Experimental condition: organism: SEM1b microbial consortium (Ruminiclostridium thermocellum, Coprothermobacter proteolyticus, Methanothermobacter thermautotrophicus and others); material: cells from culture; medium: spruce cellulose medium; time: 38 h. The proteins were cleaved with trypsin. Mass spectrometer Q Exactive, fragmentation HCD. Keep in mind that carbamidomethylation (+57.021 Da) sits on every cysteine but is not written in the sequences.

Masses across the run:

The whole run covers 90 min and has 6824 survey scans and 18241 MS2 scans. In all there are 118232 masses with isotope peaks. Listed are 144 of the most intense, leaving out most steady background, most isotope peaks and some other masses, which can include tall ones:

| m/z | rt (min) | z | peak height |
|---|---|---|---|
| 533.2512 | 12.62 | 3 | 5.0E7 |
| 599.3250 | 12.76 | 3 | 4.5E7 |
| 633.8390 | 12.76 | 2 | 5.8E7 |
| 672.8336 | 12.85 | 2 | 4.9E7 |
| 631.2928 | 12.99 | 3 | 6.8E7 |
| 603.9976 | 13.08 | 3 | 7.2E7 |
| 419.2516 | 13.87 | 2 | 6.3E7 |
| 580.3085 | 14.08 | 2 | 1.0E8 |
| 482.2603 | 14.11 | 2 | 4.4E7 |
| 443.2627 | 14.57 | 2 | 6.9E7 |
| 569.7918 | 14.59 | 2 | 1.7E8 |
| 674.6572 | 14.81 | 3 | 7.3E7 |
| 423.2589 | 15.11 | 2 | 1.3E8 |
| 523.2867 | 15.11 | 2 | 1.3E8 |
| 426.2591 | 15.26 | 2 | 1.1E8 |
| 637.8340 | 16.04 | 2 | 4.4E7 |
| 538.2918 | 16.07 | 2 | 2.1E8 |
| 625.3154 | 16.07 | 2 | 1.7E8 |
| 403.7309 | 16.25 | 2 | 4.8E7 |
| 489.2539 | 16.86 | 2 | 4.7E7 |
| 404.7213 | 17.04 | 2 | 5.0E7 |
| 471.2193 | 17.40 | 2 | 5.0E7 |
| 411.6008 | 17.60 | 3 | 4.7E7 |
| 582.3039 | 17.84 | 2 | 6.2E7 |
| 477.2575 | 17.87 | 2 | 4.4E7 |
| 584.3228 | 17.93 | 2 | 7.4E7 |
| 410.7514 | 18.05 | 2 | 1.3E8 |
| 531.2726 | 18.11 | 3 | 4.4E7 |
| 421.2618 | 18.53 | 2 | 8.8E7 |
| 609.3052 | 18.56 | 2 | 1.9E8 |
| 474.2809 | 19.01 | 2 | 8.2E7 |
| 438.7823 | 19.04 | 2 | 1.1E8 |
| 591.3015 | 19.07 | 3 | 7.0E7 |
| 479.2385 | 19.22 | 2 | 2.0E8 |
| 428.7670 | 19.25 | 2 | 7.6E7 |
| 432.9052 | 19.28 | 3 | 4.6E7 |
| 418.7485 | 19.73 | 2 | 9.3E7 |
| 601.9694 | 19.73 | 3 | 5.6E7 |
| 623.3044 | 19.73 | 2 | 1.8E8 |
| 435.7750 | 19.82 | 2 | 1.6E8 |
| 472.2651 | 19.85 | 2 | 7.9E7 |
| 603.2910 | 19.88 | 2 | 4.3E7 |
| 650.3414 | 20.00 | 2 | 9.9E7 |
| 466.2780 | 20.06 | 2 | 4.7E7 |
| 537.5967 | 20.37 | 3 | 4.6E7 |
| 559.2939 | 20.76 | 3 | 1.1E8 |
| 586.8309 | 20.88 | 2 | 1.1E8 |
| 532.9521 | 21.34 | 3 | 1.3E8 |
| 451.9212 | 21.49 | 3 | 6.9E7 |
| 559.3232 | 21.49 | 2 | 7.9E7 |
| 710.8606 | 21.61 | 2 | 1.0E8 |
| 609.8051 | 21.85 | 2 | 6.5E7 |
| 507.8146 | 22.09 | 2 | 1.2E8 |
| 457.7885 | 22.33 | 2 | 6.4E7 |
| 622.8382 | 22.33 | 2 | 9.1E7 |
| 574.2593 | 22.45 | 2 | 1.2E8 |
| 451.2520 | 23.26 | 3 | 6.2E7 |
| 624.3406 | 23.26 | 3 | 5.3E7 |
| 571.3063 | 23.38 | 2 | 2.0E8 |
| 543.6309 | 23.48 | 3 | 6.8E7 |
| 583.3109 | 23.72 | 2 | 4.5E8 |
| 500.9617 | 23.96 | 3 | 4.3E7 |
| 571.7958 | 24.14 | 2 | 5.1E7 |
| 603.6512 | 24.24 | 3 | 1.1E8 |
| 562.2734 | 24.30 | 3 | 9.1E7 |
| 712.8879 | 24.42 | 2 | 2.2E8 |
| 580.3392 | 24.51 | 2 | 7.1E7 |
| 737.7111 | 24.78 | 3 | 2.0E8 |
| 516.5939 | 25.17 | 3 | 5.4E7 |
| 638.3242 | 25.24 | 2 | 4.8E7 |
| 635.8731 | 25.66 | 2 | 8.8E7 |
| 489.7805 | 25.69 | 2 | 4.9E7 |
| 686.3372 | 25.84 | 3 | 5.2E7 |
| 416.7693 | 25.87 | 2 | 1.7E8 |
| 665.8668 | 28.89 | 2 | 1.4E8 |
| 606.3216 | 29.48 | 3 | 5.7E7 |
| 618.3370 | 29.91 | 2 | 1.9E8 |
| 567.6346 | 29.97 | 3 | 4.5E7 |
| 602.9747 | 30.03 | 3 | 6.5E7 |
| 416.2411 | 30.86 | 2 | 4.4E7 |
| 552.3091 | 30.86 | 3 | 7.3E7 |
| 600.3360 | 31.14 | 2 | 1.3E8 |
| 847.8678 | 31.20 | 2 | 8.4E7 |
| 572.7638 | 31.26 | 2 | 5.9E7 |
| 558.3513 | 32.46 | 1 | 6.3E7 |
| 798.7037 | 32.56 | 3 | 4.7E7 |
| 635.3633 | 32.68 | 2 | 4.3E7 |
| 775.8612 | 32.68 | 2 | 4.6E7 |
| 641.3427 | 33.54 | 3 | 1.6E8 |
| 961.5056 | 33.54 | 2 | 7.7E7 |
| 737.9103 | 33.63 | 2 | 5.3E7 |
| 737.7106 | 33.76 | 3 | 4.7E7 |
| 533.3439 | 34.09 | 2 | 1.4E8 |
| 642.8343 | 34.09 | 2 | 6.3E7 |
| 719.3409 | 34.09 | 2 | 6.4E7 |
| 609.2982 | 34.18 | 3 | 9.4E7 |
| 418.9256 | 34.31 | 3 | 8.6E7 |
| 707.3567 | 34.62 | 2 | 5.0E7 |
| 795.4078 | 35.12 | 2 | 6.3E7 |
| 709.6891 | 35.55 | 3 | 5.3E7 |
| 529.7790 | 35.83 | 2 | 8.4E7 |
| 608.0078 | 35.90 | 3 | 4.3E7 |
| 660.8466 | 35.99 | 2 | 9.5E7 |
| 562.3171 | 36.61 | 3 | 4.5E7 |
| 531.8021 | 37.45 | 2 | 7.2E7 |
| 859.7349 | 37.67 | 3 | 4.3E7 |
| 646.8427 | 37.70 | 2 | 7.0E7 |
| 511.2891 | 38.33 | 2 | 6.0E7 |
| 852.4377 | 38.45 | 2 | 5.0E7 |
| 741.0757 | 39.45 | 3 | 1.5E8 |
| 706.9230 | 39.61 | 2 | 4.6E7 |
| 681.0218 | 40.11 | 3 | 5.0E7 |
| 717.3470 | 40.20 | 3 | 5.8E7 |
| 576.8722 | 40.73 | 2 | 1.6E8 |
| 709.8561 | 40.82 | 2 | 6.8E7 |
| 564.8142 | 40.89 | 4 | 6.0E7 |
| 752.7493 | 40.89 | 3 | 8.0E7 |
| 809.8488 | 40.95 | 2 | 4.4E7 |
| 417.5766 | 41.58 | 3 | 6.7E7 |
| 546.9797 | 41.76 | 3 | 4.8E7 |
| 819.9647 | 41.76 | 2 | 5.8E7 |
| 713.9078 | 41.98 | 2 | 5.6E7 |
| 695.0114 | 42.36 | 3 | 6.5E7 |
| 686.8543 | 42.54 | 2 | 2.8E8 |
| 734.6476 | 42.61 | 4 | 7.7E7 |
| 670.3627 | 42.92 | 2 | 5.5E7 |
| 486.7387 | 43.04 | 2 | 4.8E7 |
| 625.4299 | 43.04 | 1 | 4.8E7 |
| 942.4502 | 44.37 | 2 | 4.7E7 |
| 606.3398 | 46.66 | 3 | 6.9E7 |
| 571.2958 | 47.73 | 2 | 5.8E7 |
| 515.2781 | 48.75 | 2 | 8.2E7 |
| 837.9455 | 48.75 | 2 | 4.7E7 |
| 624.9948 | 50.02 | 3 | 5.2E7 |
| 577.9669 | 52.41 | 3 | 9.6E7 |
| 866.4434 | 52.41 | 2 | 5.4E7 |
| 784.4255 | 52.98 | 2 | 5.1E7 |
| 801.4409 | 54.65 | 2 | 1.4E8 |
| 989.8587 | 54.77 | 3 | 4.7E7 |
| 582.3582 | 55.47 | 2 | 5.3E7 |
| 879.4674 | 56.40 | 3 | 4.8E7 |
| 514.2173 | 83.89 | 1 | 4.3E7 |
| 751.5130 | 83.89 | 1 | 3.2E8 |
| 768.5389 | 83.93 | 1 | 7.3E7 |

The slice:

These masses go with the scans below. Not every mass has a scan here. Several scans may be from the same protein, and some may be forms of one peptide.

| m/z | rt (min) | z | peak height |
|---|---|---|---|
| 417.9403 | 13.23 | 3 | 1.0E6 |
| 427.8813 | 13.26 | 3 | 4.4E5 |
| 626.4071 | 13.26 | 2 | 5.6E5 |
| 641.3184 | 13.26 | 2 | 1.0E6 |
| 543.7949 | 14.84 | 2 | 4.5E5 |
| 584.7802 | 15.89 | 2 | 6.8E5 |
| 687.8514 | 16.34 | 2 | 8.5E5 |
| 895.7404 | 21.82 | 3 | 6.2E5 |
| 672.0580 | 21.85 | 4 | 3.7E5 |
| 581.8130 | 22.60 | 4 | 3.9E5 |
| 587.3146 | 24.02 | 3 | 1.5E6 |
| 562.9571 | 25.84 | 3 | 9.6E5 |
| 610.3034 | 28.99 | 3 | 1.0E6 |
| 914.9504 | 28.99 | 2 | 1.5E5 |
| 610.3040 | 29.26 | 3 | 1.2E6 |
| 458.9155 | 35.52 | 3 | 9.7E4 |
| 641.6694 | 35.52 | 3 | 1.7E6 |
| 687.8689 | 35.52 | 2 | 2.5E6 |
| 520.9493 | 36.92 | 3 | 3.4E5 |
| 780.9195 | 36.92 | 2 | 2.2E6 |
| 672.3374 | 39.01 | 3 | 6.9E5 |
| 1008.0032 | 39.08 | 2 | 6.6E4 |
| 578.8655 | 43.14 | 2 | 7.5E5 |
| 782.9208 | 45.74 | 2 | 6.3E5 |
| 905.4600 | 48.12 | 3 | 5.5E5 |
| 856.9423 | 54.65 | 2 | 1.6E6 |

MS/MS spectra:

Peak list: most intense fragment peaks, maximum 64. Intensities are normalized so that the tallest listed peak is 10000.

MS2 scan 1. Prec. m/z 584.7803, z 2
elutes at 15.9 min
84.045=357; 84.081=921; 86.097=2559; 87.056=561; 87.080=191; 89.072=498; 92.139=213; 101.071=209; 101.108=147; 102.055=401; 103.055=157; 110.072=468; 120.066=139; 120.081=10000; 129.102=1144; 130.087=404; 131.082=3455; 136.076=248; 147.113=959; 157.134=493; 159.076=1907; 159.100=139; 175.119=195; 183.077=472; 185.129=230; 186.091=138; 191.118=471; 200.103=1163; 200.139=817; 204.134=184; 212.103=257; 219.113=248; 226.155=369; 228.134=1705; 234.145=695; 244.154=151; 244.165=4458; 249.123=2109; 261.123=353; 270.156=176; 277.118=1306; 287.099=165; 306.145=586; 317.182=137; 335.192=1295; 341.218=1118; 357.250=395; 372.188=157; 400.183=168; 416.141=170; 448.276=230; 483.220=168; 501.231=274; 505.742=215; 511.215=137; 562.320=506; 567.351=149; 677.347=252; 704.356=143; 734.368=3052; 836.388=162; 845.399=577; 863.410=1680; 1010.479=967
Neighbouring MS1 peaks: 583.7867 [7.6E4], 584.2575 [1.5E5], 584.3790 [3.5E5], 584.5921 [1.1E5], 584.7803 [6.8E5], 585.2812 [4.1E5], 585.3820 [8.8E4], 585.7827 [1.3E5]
Ions assigned: 84.045 is E-H2O immonium | 84.081 is K-NH3 immonium | 86.097 is L/I immonium | 87.056 is N immonium | 101.108 is K immonium | 102.055 is E immonium | 120.081 is F immonium | 129.102 is y1-H2O | 130.087 is y1-NH3 | 131.082 is a2 | 147.113 is y1 | 159.076 is b2 | 191.118 is AF-CO internal | 200.139 is NI-CO internal | 219.113 is AF internal | 228.134 is NI internal | 234.145 is y2 | 249.123 is FE-CO internal | 277.118 is FE internal | 287.099 is GDN internal | 306.145 is b3 | 317.182 is y3-H2O | 335.192 is y3 | 400.183 is GDNI internal | 416.141 is EGDN internal | 448.276 is y4 | 505.742 is y9^2 | 562.320 is y5 | 677.347 is y6 | 734.368 is y7 | 845.399 is y8-H2O | 863.410 is y8 | 1010.479 is y9
Suggested sequence: SAFEGDNITSK
Confidence in the match: 0.99

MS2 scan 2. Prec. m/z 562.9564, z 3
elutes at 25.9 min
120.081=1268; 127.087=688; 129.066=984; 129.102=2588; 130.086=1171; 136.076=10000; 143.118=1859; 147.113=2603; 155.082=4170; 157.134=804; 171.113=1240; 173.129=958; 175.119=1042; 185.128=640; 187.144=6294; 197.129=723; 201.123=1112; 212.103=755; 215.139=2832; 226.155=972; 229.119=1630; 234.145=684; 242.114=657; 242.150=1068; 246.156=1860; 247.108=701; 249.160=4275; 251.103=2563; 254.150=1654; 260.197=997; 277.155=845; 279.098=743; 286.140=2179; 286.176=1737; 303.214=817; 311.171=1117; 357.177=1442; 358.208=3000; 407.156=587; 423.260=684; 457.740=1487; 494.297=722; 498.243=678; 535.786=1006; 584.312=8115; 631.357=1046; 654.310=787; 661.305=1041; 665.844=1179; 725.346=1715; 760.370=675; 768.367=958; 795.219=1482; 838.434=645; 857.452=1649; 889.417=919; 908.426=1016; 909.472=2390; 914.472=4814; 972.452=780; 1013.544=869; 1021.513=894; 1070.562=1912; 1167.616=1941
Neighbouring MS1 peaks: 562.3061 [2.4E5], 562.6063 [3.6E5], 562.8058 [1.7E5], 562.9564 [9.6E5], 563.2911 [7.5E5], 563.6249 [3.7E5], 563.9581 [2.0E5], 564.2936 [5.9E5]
Ions assigned: 129.066 is b2 | 129.102 is y1-H2O | 130.086 is y1-NH3 | 136.076 is Y immonium | 147.113 is y1 | 242.150 is b3 | 254.150 is PGV internal | 260.197 is y2 | 286.140 is GLD internal | 311.171 is PGVG internal | 357.177 is b4 | 423.260 is y3 | 457.740 is y8^2 | 494.297 is y4 | 535.786 is y10^2 | 584.312 is y11^2 | 631.357 is y5 | 665.844 is y12^2 | 857.452 is y7 | 914.472 is y8 | 1013.544 is y9 | 1070.562 is y10 | 1167.616 is y11
Suggested sequence: AGLDYPGVGPEHAYLK
Confidence in the match: 0.99

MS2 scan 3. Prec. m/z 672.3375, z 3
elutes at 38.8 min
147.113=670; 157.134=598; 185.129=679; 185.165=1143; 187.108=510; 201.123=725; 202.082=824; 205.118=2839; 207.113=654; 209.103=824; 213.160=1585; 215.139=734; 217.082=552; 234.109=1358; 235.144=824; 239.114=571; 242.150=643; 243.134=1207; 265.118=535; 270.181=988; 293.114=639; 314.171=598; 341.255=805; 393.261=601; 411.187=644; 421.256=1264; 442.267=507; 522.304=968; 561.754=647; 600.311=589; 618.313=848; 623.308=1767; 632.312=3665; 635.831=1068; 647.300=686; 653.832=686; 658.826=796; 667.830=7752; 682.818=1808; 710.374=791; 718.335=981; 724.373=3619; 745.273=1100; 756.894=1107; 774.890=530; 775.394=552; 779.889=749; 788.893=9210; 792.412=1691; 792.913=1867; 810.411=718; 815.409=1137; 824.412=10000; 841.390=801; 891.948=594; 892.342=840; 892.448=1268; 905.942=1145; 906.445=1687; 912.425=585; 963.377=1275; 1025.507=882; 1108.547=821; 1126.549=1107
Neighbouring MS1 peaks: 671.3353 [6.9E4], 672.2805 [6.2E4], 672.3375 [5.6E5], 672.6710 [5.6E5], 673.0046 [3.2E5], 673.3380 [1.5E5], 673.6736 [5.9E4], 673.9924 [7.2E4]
Ions assigned: 157.134 is AL-CO internal | 185.129 is AL internal | 185.165 is a2 | 187.108 is y2-H2O | 205.118 is y2 | 209.103 is AH internal | 213.160 is b2 | 215.139 is LT internal | 239.114 is HT internal | 243.134 is IE internal | 314.171 is AIE internal | 393.261 is a4 | 421.256 is b4 | 522.304 is b5 | 623.308 is b12-H2O^2 | 632.312 is b12^2 | 658.826 is b13-H2O^2 | 667.830 is b13^2 | 724.373 is b14^2 | 779.889 is b15-H2O^2 | 788.893 is b15^2 | 815.409 is b16-H2O^2 | 824.412 is b16^2 | 841.390 is b8 | 905.942 is b17^2 | 906.445 is b17^2 isotope | 912.425 is b9 | 1025.507 is b10 | 1108.547 is b11-H2O | 1126.549 is b11
Suggested sequence: LVAHTGM(ox)DALTHAIEAYVS
Confidence in the match: 0.99

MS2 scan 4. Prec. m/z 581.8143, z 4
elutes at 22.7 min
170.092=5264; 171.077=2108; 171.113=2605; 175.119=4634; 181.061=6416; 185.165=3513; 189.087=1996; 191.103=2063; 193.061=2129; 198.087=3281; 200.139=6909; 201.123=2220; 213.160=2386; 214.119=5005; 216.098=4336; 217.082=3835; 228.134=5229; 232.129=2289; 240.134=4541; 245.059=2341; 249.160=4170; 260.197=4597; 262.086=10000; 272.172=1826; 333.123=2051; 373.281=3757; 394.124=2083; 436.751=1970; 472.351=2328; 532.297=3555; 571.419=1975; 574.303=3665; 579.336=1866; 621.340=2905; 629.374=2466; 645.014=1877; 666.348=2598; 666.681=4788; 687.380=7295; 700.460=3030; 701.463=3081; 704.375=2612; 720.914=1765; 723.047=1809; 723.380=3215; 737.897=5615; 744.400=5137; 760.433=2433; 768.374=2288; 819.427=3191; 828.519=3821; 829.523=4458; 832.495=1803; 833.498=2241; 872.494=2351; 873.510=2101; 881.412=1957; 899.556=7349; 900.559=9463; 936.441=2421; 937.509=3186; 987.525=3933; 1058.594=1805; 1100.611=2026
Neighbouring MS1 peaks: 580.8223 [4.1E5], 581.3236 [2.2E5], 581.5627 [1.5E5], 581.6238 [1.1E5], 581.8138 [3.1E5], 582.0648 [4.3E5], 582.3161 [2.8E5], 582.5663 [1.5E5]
Ions assigned: 175.119 is y1 | 214.119 is b3 | 436.751 is y7^2 | 629.374 is y5 | 666.348 is y18^3 | 666.681 is y18^3 isotope | 720.914 is y13^2 | 723.047 is y20^3 | 723.380 is y20^3 isotope | 744.400 is y6 | 872.494 is y7 | 987.525 is y8 | 1100.611 is y9
Suggested sequence: GVGLSGQM(ox)HGAVLLDKDNQVLR isolated at M+1
Confidence in the match: 0.85
Other contenders: other (0.15)

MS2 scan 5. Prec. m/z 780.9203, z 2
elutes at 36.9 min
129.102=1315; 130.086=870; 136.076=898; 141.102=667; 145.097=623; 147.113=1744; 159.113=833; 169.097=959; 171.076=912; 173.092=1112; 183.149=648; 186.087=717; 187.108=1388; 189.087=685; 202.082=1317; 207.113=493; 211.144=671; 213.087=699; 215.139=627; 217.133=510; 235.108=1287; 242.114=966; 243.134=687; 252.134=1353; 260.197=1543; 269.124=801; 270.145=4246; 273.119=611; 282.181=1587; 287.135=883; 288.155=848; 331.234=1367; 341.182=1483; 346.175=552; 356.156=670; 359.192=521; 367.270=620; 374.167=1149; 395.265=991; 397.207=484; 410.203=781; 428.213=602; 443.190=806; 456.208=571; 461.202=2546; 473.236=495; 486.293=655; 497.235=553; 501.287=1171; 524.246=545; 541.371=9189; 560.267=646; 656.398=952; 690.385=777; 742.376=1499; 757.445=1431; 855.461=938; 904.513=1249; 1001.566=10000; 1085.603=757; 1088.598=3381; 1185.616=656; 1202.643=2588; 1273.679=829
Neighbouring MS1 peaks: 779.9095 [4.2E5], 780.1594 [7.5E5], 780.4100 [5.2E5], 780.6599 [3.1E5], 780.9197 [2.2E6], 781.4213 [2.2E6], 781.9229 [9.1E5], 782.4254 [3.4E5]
Ions assigned: 129.102 is y1-H2O | 130.086 is y1-NH3 | 145.097 is TA-CO internal | 147.113 is y1 | 159.113 is a2 | 169.097 is b2-H2O | 171.076 is ST-H2O internal | 173.092 is TA internal | 183.149 is PL-CO internal | 186.087 is AN internal | 187.108 is b2 | 189.087 is ST internal | 202.082 is NS internal | 211.144 is PL internal | 213.087 is DP internal | 260.197 is y2 | 269.124 is TAN-H2O internal | 270.145 is b3-H2O | 273.119 is ANS internal | 282.181 is PLA internal | 287.135 is TAN internal | 288.155 is b3 | 331.234 is y3 | 341.182 is b4-H2O | 346.175 is PFT internal | 359.192 is b4 | 374.167 is STAN internal | 395.265 is PLAI internal | 397.207 is DPLA internal | 456.208 is b5-NH3 | 461.202 is PFTD internal | 473.236 is b5 | 501.287 is y9^2 | 541.371 is y5 | 560.267 is b6 | 656.398 is y6 | 757.445 is y7 | 904.513 is y8 | 1001.566 is y9 | 1088.598 is y10 | 1185.616 is y11-NH3 | 1202.643 is y11 | 1273.679 is y12
Suggested sequence: VSTANSPFTDPLAIK
Confidence in the match: 0.99

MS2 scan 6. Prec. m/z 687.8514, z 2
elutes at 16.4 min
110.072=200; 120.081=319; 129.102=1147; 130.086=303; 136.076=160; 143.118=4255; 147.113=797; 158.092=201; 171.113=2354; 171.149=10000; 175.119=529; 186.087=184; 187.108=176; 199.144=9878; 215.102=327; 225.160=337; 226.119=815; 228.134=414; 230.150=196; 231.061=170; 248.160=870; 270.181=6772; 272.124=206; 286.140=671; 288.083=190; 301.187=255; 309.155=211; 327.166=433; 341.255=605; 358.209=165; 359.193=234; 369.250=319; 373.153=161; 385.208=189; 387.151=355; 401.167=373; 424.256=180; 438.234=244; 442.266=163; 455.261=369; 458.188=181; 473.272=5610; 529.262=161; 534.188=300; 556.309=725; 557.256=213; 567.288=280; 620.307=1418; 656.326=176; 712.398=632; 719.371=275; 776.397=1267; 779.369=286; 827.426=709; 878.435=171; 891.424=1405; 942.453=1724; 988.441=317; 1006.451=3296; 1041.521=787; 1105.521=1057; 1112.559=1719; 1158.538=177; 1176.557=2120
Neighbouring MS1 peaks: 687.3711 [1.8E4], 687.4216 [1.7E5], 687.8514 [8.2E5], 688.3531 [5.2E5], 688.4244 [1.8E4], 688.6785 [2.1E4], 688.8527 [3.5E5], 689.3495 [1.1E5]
Ions assigned: 129.102 is y1-H2O | 130.086 is y1-NH3 | 143.118 is VA-CO internal | 147.113 is y1 | 171.113 is VA internal | 171.149 is a2 | 187.108 is VD-CO internal | 199.144 is b2 | 215.102 is VD internal | 226.119 is PQ internal | 230.150 is y2-H2O | 231.061 is DD internal | 248.160 is y2 | 270.181 is b3 | 272.124 is DGV internal | 286.140 is AVD internal | 288.083 is DDG internal | 309.155 is PQT-H2O internal | 327.166 is PQT internal | 341.255 is a4 | 358.209 is y3-H2O | 359.193 is y3-NH3 | 369.250 is b4 | 373.153 is M(ox)PQ internal | 385.208 is VAVD internal | 387.151 is VDDG internal | 401.167 is AVDD internal | 455.261 is y4-H2O | 473.272 is y4 | 556.309 is y5-CH4SO | 620.307 is y5 | 656.326 is b7 | 712.398 is y7-CH4SO | 719.371 is y6 | 776.397 is y7 | 827.426 is y8-CH4SO | 891.424 is y8 | 942.453 is y9-CH4SO | 988.441 is y9-H2O | 1006.451 is y9 | 1041.521 is y10-CH4SO | 1105.521 is y10 | 1112.559 is y11-CH4SO | 1158.538 is y11-H2O | 1176.557 is y11
Suggested sequence: VVAVDDGVM(ox)PQTK
Confidence in the match: 0.99

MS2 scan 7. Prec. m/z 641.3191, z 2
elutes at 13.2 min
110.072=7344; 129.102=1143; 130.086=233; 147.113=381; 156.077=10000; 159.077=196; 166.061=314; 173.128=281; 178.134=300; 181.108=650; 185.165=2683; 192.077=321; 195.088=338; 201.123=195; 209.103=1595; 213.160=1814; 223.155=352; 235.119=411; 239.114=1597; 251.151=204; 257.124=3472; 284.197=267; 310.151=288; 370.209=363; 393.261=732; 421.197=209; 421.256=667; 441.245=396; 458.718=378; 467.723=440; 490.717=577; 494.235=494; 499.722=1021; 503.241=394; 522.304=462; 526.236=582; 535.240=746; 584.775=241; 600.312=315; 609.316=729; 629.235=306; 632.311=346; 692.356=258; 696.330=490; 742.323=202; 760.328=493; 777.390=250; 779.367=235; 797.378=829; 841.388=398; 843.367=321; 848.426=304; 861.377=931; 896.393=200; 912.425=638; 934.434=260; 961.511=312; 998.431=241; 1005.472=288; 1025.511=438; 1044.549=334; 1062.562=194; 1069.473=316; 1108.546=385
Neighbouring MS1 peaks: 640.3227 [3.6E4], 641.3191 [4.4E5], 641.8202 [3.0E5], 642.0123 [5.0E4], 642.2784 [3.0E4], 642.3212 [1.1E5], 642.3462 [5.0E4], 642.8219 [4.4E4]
Compared with scan 3, this peptide measures about 733.37 Da lighter. Shared peaks include scan 3's b2, b4, b5, b8, b9 and b10.
Ions assigned: 110.072 is H immonium | 156.077 is y1 | 159.077 is TG internal | 181.108 is AH-CO internal | 185.165 is a2 | 209.103 is AH internal | 213.160 is b2 | 239.114 is y2-H2O | 257.124 is y2 | 284.197 is b3 | 310.151 is AHT internal | 370.209 is y3 | 393.261 is a4 | 421.197 is b8^2 | 421.256 is b4 | 441.245 is y4 | 467.723 is y9-CH4SO^2 | 490.717 is y9-H2O^2 | 499.722 is y9^2 | 503.241 is y10-CH4SO^2 | 522.304 is b5 | 526.236 is y10-H2O^2 | 535.240 is y10^2 | 584.775 is y11^2 | 609.316 is precursor-CH4SO^2 | 632.311 is precursor-H2O^2 | 696.330 is y7-CH4SO | 742.323 is y7-H2O | 760.328 is y7 | 777.390 is b8-CH4SO | 797.378 is y8-CH4SO | 841.388 is b8 | 843.367 is y8-H2O | 848.426 is b9-CH4SO | 861.377 is y8 | 912.425 is b9 | 934.434 is y9-CH4SO | 961.511 is b10-CH4SO | 998.431 is y9 | 1005.472 is y10-CH4SO | 1025.511 is b10 | 1062.562 is b11-CH4SO | 1069.473 is y10 | 1108.546 is b11-H2O
Suggested sequence: LVAHTGM(ox)DALTH
Confidence in the match: 0.99

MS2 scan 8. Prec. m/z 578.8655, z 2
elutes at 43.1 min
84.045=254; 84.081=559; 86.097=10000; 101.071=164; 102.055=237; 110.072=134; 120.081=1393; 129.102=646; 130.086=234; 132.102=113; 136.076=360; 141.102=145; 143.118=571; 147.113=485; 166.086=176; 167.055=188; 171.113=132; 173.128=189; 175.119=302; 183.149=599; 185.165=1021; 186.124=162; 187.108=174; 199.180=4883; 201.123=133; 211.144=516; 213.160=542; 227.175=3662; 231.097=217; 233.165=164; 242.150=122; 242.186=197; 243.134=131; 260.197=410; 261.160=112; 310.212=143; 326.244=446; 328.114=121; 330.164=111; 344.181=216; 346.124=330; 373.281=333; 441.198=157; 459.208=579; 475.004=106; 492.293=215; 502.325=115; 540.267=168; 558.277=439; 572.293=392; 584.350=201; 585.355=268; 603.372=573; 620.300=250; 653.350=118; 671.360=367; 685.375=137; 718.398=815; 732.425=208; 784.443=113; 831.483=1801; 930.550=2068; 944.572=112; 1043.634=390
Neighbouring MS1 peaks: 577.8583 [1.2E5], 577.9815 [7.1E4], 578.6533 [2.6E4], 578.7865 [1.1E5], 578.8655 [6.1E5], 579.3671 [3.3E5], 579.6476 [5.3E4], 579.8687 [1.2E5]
Ions assigned: 84.045 is E-H2O immonium | 84.081 is K-NH3 immonium | 86.097 is L/I immonium | 102.055 is E immonium | 129.102 is y1-H2O | 130.086 is y1-NH3 | 147.113 is y1 | 185.165 is LV-CO internal | 199.180 is a2 | 213.160 is LV internal | 227.175 is b2 | 231.097 is TE internal | 242.186 is y2-H2O | 243.134 is EI internal | 260.197 is y2 | 326.244 is b3 | 328.114 is DTE-H2O internal | 330.164 is LDT internal | 344.181 is TEI internal | 346.124 is DTE internal | 373.281 is y3 | 459.208 is LDTE internal | 502.325 is y4 | 585.355 is y5-H2O | 603.372 is y5 | 718.398 is y6 | 784.443 is b7 | 831.483 is y7 | 930.550 is y8 | 1043.634 is y9
Suggested sequence: ILVLDTEILK
Confidence in the match: 0.99

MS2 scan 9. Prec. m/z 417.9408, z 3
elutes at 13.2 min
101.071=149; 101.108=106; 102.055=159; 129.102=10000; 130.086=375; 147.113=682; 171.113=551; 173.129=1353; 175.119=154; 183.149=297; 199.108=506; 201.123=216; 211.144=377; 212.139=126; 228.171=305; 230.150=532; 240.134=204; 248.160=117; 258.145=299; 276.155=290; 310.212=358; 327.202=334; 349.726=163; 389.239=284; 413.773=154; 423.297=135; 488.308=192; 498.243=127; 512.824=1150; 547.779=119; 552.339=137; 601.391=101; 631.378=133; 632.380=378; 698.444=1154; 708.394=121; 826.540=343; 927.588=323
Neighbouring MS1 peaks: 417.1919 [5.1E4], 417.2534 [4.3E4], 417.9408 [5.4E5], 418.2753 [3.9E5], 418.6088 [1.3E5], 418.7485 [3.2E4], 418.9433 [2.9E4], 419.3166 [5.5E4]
Ions assigned: 101.108 is K immonium | 102.055 is E immonium | 129.102 is y1-H2O | 130.086 is y1-NH3 | 147.113 is y1 | 211.144 is b2-NH3 | 228.171 is b2 | 258.145 is y2-H2O | 276.155 is y2 | 310.212 is PLV internal | 327.202 is KPT internal | 349.726 is y6^2 | 389.239 is y3 | 413.773 is y7^2 | 423.297 is PLVI internal | 488.308 is y4 | 512.824 is y9^2 | 552.339 is PLVIE internal | 601.391 is y5 | 698.444 is y6 | 826.540 is y7 | 927.588 is y8
Suggested sequence: VKPTKPLVIEK
Confidence in the match: 0.99

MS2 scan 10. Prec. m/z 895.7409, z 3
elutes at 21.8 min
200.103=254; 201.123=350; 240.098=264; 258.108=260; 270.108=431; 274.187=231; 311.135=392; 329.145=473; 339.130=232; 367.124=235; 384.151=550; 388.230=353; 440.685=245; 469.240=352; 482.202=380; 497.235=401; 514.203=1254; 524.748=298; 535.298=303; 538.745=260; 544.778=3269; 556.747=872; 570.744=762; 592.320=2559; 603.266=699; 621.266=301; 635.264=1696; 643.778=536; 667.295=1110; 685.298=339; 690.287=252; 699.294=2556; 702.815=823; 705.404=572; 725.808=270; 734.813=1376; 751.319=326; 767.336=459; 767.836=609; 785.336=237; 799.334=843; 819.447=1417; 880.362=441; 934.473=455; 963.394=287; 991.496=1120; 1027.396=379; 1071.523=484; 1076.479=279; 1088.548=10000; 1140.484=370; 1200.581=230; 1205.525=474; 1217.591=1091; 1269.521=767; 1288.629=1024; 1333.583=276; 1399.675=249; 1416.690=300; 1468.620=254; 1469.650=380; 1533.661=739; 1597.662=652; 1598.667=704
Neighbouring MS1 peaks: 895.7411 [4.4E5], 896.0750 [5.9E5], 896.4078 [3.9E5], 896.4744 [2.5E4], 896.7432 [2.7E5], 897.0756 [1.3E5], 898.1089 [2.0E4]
Ions assigned: 200.103 is QA internal | 201.123 is b2 | 240.098 is EQ-H2O internal | 258.108 is EQ internal | 270.108 is PGD internal | 274.187 is y2 | 311.135 is EQA-H2O internal | 329.145 is EQA internal | 384.151 is PGDN internal | 388.230 is y3 | 440.685 is b7^2 | 497.235 is PGDNI internal | 514.203 is b8^2 | 535.298 is y4 | 544.778 is y10^2 | 570.744 is b9^2 | 592.320 is y5 | 635.264 is b10^2 | 690.287 is b11-H2O^2 | 699.294 is b11^2 | 705.404 is y6 | 725.808 is b12-H2O^2 | 734.813 is b12^2 | 751.319 is b6 | 799.334 is b13^2 | 819.447 is y7 | 880.362 is b7 | 934.473 is y8 | 963.394 is b8-CH4SO | 991.496 is y9 | 1027.396 is b8 | 1071.523 is y10-NH3 | 1076.479 is b9-CH4SO | 1088.548 is y10 | 1140.484 is b9 | 1205.525 is b10-CH4SO | 1217.591 is y11 | 1269.521 is b10 | 1288.629 is y12 | 1333.583 is b11-CH4SO | 1416.690 is y13 | 1468.620 is b12 | 1533.661 is b13-CH4SO | 1597.662 is b13 | 1598.667 is b13 isotope
Suggested sequence: SIEM(ox)HHEM(ox)IEQAEPGDNIGFNVR
Confidence in the match: 0.99

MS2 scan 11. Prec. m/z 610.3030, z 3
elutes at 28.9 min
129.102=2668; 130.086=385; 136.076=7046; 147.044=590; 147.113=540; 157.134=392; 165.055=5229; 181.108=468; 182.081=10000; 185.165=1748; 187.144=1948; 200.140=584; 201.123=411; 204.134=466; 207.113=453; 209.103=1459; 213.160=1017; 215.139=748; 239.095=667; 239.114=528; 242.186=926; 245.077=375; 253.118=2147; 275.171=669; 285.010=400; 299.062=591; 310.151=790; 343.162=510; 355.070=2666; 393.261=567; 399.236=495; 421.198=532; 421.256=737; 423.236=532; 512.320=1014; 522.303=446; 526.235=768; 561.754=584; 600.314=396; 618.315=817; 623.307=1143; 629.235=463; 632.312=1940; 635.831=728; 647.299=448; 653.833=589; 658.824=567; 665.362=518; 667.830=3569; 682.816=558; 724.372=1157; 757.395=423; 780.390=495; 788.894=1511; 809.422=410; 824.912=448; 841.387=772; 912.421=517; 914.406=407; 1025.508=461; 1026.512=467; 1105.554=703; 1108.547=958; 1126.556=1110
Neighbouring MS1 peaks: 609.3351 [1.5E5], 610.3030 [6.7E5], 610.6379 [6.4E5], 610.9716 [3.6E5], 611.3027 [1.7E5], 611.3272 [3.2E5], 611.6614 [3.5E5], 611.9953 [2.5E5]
Compared with scan 3, the neutral mass is about 186.10 Da lighter. Recurring here: that scan's b8, b9, b10, b11, b12^2, b13^2, b14^2 and b15^2.
Ions assigned: 136.076 is Y immonium | 181.108 is AH-CO internal | 182.081 is y1 | 185.165 is a2 | 187.144 is LT-CO internal | 209.103 is AH internal | 213.160 is b2 | 215.139 is LT internal | 239.114 is HT internal | 253.118 is y2 | 310.151 is AHT internal | 393.261 is a4 | 421.198 is b8^2 | 421.256 is b4 | 423.236 is ALTH internal | 522.303 is b5 | 623.307 is b12-H2O^2 | 632.312 is b12^2 | 658.824 is b13-H2O^2 | 667.830 is b13^2 | 724.372 is b14^2 | 788.894 is b15^2 | 841.387 is b8 | 912.421 is b9 | 1025.508 is b10 | 1026.512 is b10 isotope | 1108.547 is b11-H2O | 1126.556 is b11
Suggested sequence: LVAHTGM(ox)DALTHAIEAY
Confidence in the match: 0.99

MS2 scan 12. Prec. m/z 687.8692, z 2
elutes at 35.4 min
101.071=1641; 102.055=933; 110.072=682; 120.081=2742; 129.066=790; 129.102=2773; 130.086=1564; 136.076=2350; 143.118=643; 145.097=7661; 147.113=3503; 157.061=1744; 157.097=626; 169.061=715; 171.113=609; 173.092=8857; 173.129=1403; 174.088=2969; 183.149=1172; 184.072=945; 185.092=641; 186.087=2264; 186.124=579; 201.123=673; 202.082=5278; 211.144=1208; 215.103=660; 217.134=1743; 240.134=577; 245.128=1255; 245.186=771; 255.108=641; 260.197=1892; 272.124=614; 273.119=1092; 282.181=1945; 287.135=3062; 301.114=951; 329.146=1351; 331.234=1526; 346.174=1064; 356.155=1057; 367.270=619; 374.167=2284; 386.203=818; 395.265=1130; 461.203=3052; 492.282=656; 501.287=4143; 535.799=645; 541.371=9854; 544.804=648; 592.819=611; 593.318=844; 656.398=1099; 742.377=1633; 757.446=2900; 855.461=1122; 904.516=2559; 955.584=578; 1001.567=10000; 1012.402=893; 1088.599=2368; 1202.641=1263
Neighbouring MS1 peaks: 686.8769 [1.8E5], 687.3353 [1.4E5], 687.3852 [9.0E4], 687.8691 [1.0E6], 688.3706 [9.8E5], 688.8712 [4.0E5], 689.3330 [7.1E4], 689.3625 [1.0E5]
Against scan 5, this peptide measures about 186.10 Da lighter. Recurring here: that scan's y5, y6, y7, y8, y9, y9^2, y10 and y11. Moved by the same mass: scan 5's b4 to 173.092 (b2 here), b5 to 287.135 (b3 here), b6 to 374.167 (b4 here).
Ions assigned: 120.081 is F immonium | 129.102 is y1-H2O | 130.086 is y1-NH3 | 145.097 is a2 | 147.113 is y1 | 157.097 is SP-CO internal | 173.092 is b2 | 174.088 is NS-CO internal | 183.149 is PL-CO internal | 184.072 is NS-H2O internal | 185.092 is SP internal | 186.087 is AN internal | 202.082 is NS internal | 211.144 is PL internal | 217.134 is PF-CO internal | 245.128 is PF internal | 255.108 is ANS-H2O internal | 260.197 is y2 | 273.119 is ANS internal | 282.181 is PLA internal | 287.135 is b3 | 331.234 is y3 | 346.174 is a4 | 356.155 is b4-H2O | 374.167 is b4 | 395.265 is PLAI internal | 461.203 is PFTD internal | 492.282 is y9-H2O^2 | 501.287 is y9^2 | 535.799 is y10-H2O^2 | 541.371 is y5 | 544.804 is y10^2 | 592.819 is y11-H2O^2 | 593.318 is y11-H2O^2 isotope | 656.398 is y6 | 757.446 is y7 | 904.516 is y8 | 1001.567 is y9 | 1088.599 is y10 | 1202.641 is y11
Suggested sequence: TANSPFTDPLAIK
Confidence in the match: 0.99

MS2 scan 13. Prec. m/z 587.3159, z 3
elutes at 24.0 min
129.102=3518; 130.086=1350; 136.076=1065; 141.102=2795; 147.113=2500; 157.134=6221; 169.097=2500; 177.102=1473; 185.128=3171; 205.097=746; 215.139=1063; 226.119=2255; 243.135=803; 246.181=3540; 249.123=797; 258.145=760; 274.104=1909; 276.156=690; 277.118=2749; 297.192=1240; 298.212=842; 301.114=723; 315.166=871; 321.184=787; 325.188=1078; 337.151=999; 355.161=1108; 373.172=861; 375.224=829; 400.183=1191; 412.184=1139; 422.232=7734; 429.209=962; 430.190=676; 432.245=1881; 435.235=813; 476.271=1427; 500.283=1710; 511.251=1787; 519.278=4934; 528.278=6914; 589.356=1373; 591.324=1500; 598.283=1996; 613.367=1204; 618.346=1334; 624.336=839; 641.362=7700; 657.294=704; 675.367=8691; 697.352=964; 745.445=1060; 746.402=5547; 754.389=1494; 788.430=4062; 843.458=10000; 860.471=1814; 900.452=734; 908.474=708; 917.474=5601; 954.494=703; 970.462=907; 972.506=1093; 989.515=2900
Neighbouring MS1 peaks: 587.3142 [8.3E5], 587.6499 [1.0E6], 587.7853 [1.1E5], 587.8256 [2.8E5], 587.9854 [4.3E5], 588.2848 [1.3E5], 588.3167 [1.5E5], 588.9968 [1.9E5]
Ions assigned: 129.102 is y1-H2O | 130.086 is y1-NH3 | 147.113 is y1 | 169.097 is b2-NH3 | 226.119 is PAG internal | 246.181 is y2 | 249.123 is FE-CO internal | 274.104 is SGE internal | 277.118 is FE internal | 301.114 is GEN internal | 315.166 is b3 | 321.184 is b6^2 | 325.188 is PAGV internal | 355.161 is EPAG internal | 373.172 is VSGE internal | 375.224 is y3 | 400.183 is GENV internal | 412.184 is b4-NH3 | 422.232 is y9^2 | 429.209 is b4 | 432.245 is y4 | 500.283 is a5 | 511.251 is b5-NH3 | 519.278 is y5 | 528.278 is b5 | 613.367 is a6 | 618.346 is y6 | 624.336 is b6-NH3 | 641.362 is b6 | 675.367 is y7 | 746.402 is y8 | 788.430 is b7 | 843.458 is y9 | 900.452 is b8-NH3 | 917.474 is b8 | 954.494 is y10-H2O | 972.506 is y10
Suggested sequence: KGENVIFEPAGVSGEVK
Confidence in the match: 0.99
Further peaks fit a co-eluting peptide: ALEDGVITVEK (2+, m/z 587.32): 185.128 is b2 | 276.156 is y2 | 476.271 is y4 | 589.356 is y5 | 745.445 is y7 | 860.471 is y8 | 989.515 is y9

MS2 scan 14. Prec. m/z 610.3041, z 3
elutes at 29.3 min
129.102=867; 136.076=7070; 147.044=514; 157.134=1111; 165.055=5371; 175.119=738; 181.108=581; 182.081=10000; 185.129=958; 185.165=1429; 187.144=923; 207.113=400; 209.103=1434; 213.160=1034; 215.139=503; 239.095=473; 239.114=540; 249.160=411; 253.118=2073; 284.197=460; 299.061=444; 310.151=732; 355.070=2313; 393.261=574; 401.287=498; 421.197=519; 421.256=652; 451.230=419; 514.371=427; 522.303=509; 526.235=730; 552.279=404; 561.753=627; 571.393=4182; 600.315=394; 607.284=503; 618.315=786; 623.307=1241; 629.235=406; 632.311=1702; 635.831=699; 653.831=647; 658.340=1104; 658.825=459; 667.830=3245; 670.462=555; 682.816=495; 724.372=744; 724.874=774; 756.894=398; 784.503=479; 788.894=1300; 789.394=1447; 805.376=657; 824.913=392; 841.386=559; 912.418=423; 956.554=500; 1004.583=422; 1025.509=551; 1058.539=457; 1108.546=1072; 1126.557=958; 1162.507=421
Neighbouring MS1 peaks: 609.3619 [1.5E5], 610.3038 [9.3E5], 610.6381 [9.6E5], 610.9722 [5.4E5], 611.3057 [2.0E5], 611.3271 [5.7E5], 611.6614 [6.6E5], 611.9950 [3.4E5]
Same precursor as scan 11 and at about the same time. Recurring here: scan 11's b10, b11, b12^2, b13^2, b14^2, b15^2, y1 and y2.
Ions assigned: 136.076 is Y immonium | 157.134 is AL-CO internal | 181.108 is AH-CO internal | 182.081 is y1 | 185.129 is AL internal | 185.165 is a2 | 187.144 is LT-CO internal | 209.103 is AH internal | 213.160 is b2 | 215.139 is LT internal | 239.114 is HT internal | 253.118 is y2 | 284.197 is b3 | 310.151 is AHT internal | 393.261 is a4 | 421.197 is b8^2 | 421.256 is b4 | 451.230 is HAIE internal | 522.303 is b5 | 623.307 is b12-H2O^2 | 632.311 is b12^2 | 658.825 is b13-H2O^2 | 667.830 is b13^2 | 724.372 is b14^2 | 724.874 is b14^2 isotope | 788.894 is b15^2 | 789.394 is b15^2 isotope | 841.386 is b8 | 912.418 is b9 | 1025.509 is b10 | 1108.546 is b11-H2O | 1126.557 is b11
Suggested sequence: LVAHTGM(ox)DALTHAIEAY
Confidence in the match: 0.99

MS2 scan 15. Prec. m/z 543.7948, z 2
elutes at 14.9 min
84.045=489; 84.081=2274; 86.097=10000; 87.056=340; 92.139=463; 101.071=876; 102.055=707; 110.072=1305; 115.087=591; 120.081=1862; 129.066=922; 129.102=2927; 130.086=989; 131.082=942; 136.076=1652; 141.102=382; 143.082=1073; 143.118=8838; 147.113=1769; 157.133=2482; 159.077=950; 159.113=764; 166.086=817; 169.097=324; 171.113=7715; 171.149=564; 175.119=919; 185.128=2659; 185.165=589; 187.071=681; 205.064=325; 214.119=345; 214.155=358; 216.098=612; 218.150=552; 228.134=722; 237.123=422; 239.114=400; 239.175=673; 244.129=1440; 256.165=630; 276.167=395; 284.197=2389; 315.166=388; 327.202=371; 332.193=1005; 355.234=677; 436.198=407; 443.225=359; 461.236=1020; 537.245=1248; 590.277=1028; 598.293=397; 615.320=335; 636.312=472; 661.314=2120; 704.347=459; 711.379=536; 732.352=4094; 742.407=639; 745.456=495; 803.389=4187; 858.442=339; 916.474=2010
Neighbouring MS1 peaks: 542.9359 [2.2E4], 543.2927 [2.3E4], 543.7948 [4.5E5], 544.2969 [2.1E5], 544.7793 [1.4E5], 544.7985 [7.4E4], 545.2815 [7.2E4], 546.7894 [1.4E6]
Ions assigned: 84.045 is E-H2O immonium | 84.081 is K-NH3 immonium | 86.097 is L/I immonium | 87.056 is N immonium | 102.055 is E immonium | 115.087 is AA-CO internal | 129.102 is y1-H2O | 130.086 is y1-NH3 | 143.082 is AA internal | 143.118 is a2 | 147.113 is y1 | 157.133 is LA-CO internal | 171.113 is b2 | 185.128 is LA internal | 214.119 is AAA internal | 218.150 is y2 | 256.165 is LAA internal | 284.197 is b3 | 315.166 is y3-NH3 | 327.202 is LAAA internal | 332.193 is y3 | 355.234 is b4 | 443.225 is y4-H2O | 461.236 is y4 | 590.277 is y5 | 661.314 is y6 | 732.352 is y7 | 803.389 is y8 | 916.474 is y9
Suggested sequence: AVLAAAEENAK
Confidence in the match: 0.99

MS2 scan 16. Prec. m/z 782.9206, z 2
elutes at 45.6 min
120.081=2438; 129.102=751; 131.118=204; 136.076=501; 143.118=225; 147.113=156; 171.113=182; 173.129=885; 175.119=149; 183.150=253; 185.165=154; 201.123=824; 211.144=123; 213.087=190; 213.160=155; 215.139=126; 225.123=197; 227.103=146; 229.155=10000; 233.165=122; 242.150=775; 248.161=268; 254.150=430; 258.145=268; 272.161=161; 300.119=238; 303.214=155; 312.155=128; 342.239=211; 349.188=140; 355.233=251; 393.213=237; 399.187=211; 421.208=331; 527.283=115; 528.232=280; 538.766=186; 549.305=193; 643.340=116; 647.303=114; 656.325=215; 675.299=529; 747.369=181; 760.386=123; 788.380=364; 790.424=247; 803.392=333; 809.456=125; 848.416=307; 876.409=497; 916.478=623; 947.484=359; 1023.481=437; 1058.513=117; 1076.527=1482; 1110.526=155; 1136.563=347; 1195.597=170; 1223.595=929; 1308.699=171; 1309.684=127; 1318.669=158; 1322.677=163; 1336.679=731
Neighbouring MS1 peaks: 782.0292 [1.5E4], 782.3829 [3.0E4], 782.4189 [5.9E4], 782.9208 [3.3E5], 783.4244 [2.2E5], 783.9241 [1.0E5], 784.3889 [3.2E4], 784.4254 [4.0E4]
Ions assigned: 120.081 is F immonium | 136.076 is Y immonium | 173.129 is a2 | 201.123 is b2 | 211.144 is y2-H2O | 229.155 is y2 | 258.145 is b3 | 300.119 is PSD internal | 342.239 is y3 | 349.188 is GYK internal | 393.213 is a4 | 399.187 is PSDV internal | 421.208 is b4 | 528.232 is PSDVE internal | 538.766 is b10^2 | 549.305 is b5 | 675.299 is PSDVEF internal | 848.416 is b8 | 947.484 is b9 | 1058.513 is b10-H2O | 1076.527 is b10 | 1195.597 is a11 | 1223.595 is b11 | 1318.669 is b12-H2O | 1336.679 is b12
Suggested sequence: TVGYKPSDVEFIPL
Confidence in the match: 0.99

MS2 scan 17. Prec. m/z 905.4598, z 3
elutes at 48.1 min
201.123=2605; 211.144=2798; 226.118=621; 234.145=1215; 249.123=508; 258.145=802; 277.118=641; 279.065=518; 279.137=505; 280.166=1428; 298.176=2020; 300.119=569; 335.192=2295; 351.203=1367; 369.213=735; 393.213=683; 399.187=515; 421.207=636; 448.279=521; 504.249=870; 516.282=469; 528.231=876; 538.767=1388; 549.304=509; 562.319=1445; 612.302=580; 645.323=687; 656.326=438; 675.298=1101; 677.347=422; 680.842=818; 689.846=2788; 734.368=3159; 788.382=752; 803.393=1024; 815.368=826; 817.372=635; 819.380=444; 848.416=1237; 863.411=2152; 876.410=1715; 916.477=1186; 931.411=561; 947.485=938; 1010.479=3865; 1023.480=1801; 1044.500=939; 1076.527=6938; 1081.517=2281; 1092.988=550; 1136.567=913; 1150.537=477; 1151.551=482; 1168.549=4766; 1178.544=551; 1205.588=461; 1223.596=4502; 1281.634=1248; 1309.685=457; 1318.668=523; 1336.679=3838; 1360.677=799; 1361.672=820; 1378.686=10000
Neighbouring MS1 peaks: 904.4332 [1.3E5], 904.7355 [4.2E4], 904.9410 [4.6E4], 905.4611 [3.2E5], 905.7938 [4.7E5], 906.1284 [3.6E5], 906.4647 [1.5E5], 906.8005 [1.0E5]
Relative to scan 16, this peptide measures about 1149.53 Da heavier. Recurring here: that scan's b4, b5, b8, b9, b10, b10^2, b11 and b12. Moved by the same mass: that scan's y2 to 1378.686 (y13 here).
Ions assigned: 201.123 is b2 | 211.144 is IP internal | 234.145 is y2 | 249.123 is EF-CO internal | 258.145 is b3 | 277.118 is EF internal | 280.166 is PLS-H2O internal | 298.176 is PLS internal | 300.119 is PSD internal | 335.192 is y3 | 369.213 is PLSA internal | 393.213 is a4 | 399.187 is PSDV internal | 421.207 is b4 | 448.279 is y4 | 516.282 is PLSAF internal | 528.231 is PSDVE internal | 538.767 is b10^2 | 549.304 is b5 | 562.319 is y5 | 612.302 is b11^2 | 645.323 is PLSAFE internal | 675.298 is PSDVEF internal | 677.347 is y6 | 680.842 is y13-H2O^2 | 689.846 is y13^2 | 734.368 is y7 | 848.416 is b8 | 863.411 is y8 | 947.485 is b9 | 1010.479 is y9 | 1076.527 is b10 | 1081.517 is y10 | 1150.537 is y11-H2O | 1168.549 is y11 | 1205.588 is b11-H2O | 1223.596 is b11 | 1281.634 is y12 | 1318.668 is b12-H2O | 1336.679 is b12 | 1360.677 is y13-H2O | 1361.672 is y13-H2O isotope | 1378.686 is y13
Suggested sequence: TVGYKPSDVEFIPLSAFEGDNITSK
Confidence in the match: 0.99

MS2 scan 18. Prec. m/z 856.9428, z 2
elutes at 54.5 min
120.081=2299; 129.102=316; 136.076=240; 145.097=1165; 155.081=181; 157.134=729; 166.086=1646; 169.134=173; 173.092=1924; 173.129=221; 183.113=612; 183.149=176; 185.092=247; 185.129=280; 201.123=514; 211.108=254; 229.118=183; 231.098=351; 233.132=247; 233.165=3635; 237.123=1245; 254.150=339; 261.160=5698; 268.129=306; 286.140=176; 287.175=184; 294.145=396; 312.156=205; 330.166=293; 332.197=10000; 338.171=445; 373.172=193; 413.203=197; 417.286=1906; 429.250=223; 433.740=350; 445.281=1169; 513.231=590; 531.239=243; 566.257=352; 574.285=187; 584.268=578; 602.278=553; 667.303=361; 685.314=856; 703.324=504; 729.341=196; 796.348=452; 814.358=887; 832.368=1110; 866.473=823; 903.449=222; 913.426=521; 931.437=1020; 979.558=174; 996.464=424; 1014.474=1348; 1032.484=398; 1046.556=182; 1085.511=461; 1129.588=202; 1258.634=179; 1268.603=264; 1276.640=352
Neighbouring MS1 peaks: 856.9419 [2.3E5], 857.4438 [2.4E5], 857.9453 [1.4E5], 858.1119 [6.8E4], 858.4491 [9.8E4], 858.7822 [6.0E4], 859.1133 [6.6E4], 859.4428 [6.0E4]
Ions assigned: 120.081 is F immonium | 145.097 is TA-CO internal | 155.081 is TA-H2O internal | 157.134 is IA-CO internal | 166.086 is y1 | 173.092 is TA internal | 173.129 is VT-CO internal | 183.113 is VT-H2O internal | 185.092 is PS internal | 185.129 is IA internal | 201.123 is VT internal | 211.108 is EV-H2O internal | 229.118 is EV internal | 231.098 is TE internal | 233.165 is a2 | 237.123 is y2 | 261.160 is b2 | 268.129 is PST-H2O internal | 286.140 is PST internal | 312.156 is TEV-H2O internal | 330.166 is TEV internal | 332.197 is b3 | 338.171 is y3 | 373.172 is PSTS internal | 417.286 is a4 | 445.281 is b4 | 531.239 is PSTSGT internal | 1046.556 is b11 | 1129.588 is b12-H2O | 1258.634 is b13-H2O | 1268.603 is y13 | 1276.640 is b13
Suggested sequence: FIAIPSTSGTATEVTAF
Confidence in the match: 0.99

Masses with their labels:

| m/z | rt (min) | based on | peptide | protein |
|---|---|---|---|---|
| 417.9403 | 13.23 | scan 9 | VKPTKPLVIEK | tuf |
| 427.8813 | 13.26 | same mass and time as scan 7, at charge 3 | LVAHTGM(ox)DALTH | Alcohol dehydrogenase, class IV (A0A1H3C944) |
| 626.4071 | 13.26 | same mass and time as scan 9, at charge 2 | VKPTKPLVIEK | tuf |
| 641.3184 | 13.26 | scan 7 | LVAHTGM(ox)DALTH | Alcohol dehydrogenase, class IV (A0A1H3C944) |
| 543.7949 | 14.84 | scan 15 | AVLAAAEENAK | Putative Zn-dependent protease (L7VK57) |
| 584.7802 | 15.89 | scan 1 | SAFEGDNITSK | tuf |
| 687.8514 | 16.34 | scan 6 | VVAVDDGVM(ox)PQTK | tuf |
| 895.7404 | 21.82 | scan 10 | SIEM(ox)HHEM(ox)IEQAEPGDNIGFNVR | tuf |
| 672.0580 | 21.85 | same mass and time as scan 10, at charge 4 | SIEM(ox)HHEM(ox)IEQAEPGDNIGFNVR | tuf |
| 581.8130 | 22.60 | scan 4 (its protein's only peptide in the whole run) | GVGLSGQM(ox)HGAVLLDKDNQVLR isolated at M+1 | xylB1 (rests on one peptide) |
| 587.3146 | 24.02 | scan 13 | KGENVIFEPAGVSGEVK | tuf |
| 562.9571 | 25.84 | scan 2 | AGLDYPGVGPEHAYLK | trpB |
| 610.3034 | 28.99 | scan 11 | LVAHTGM(ox)DALTHAIEAY | Alcohol dehydrogenase, class IV (A0A1H3C944) |
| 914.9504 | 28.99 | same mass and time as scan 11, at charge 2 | LVAHTGM(ox)DALTHAIEAY | Alcohol dehydrogenase, class IV (A0A1H3C944) |
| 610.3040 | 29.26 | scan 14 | LVAHTGM(ox)DALTHAIEAY | Alcohol dehydrogenase, class IV (A0A1H3C944) |
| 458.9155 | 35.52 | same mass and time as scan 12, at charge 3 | TANSPFTDPLAIK | Alcohol dehydrogenase, class IV (A0A1H3C944) |
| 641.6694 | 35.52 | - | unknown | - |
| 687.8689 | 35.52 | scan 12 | TANSPFTDPLAIK | Alcohol dehydrogenase, class IV (A0A1H3C944) |
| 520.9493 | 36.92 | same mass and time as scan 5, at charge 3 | VSTANSPFTDPLAIK | Alcohol dehydrogenase, class IV (A0A1H3C944) |
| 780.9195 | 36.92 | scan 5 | VSTANSPFTDPLAIK | Alcohol dehydrogenase, class IV (A0A1H3C944) |
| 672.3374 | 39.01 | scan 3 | LVAHTGM(ox)DALTHAIEAYVS | Alcohol dehydrogenase, class IV (A0A1H3C944) |
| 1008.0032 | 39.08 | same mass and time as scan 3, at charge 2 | LVAHTGM(ox)DALTHAIEAYVS | Alcohol dehydrogenase, class IV (A0A1H3C944) |
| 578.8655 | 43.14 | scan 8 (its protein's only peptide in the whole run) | ILVLDTEILK | egsA1 (rests on one peptide) |
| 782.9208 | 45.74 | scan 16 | TVGYKPSDVEFIPL | tuf |
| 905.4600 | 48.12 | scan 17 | TVGYKPSDVEFIPLSAFEGDNITSK | tuf |
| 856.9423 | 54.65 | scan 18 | FIAIPSTSGTATEVTAF | Alcohol dehydrogenase, class IV (A0A1H3C944) |

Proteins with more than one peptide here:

- Scans 1, 6, 9, 10, 13, 16 and 17: 7 peptides of Elongation factor 1-alpha (tuf, O27132, Methanothermobacter thermautotrophicus). These scans cover residues 105-117, 161-185, 243-282 and 372-382 of its 413 residues.
- Scans 3, 5, 7, 11, 12, 14 and 18: 6 peptides of Alcohol dehydrogenase, class IV (SAMN05660923_02423, A0A1H3C944, Tepidimicrobium xylanilyticum). These scans cover residues 130-146 and 184-215 of its 389 residues.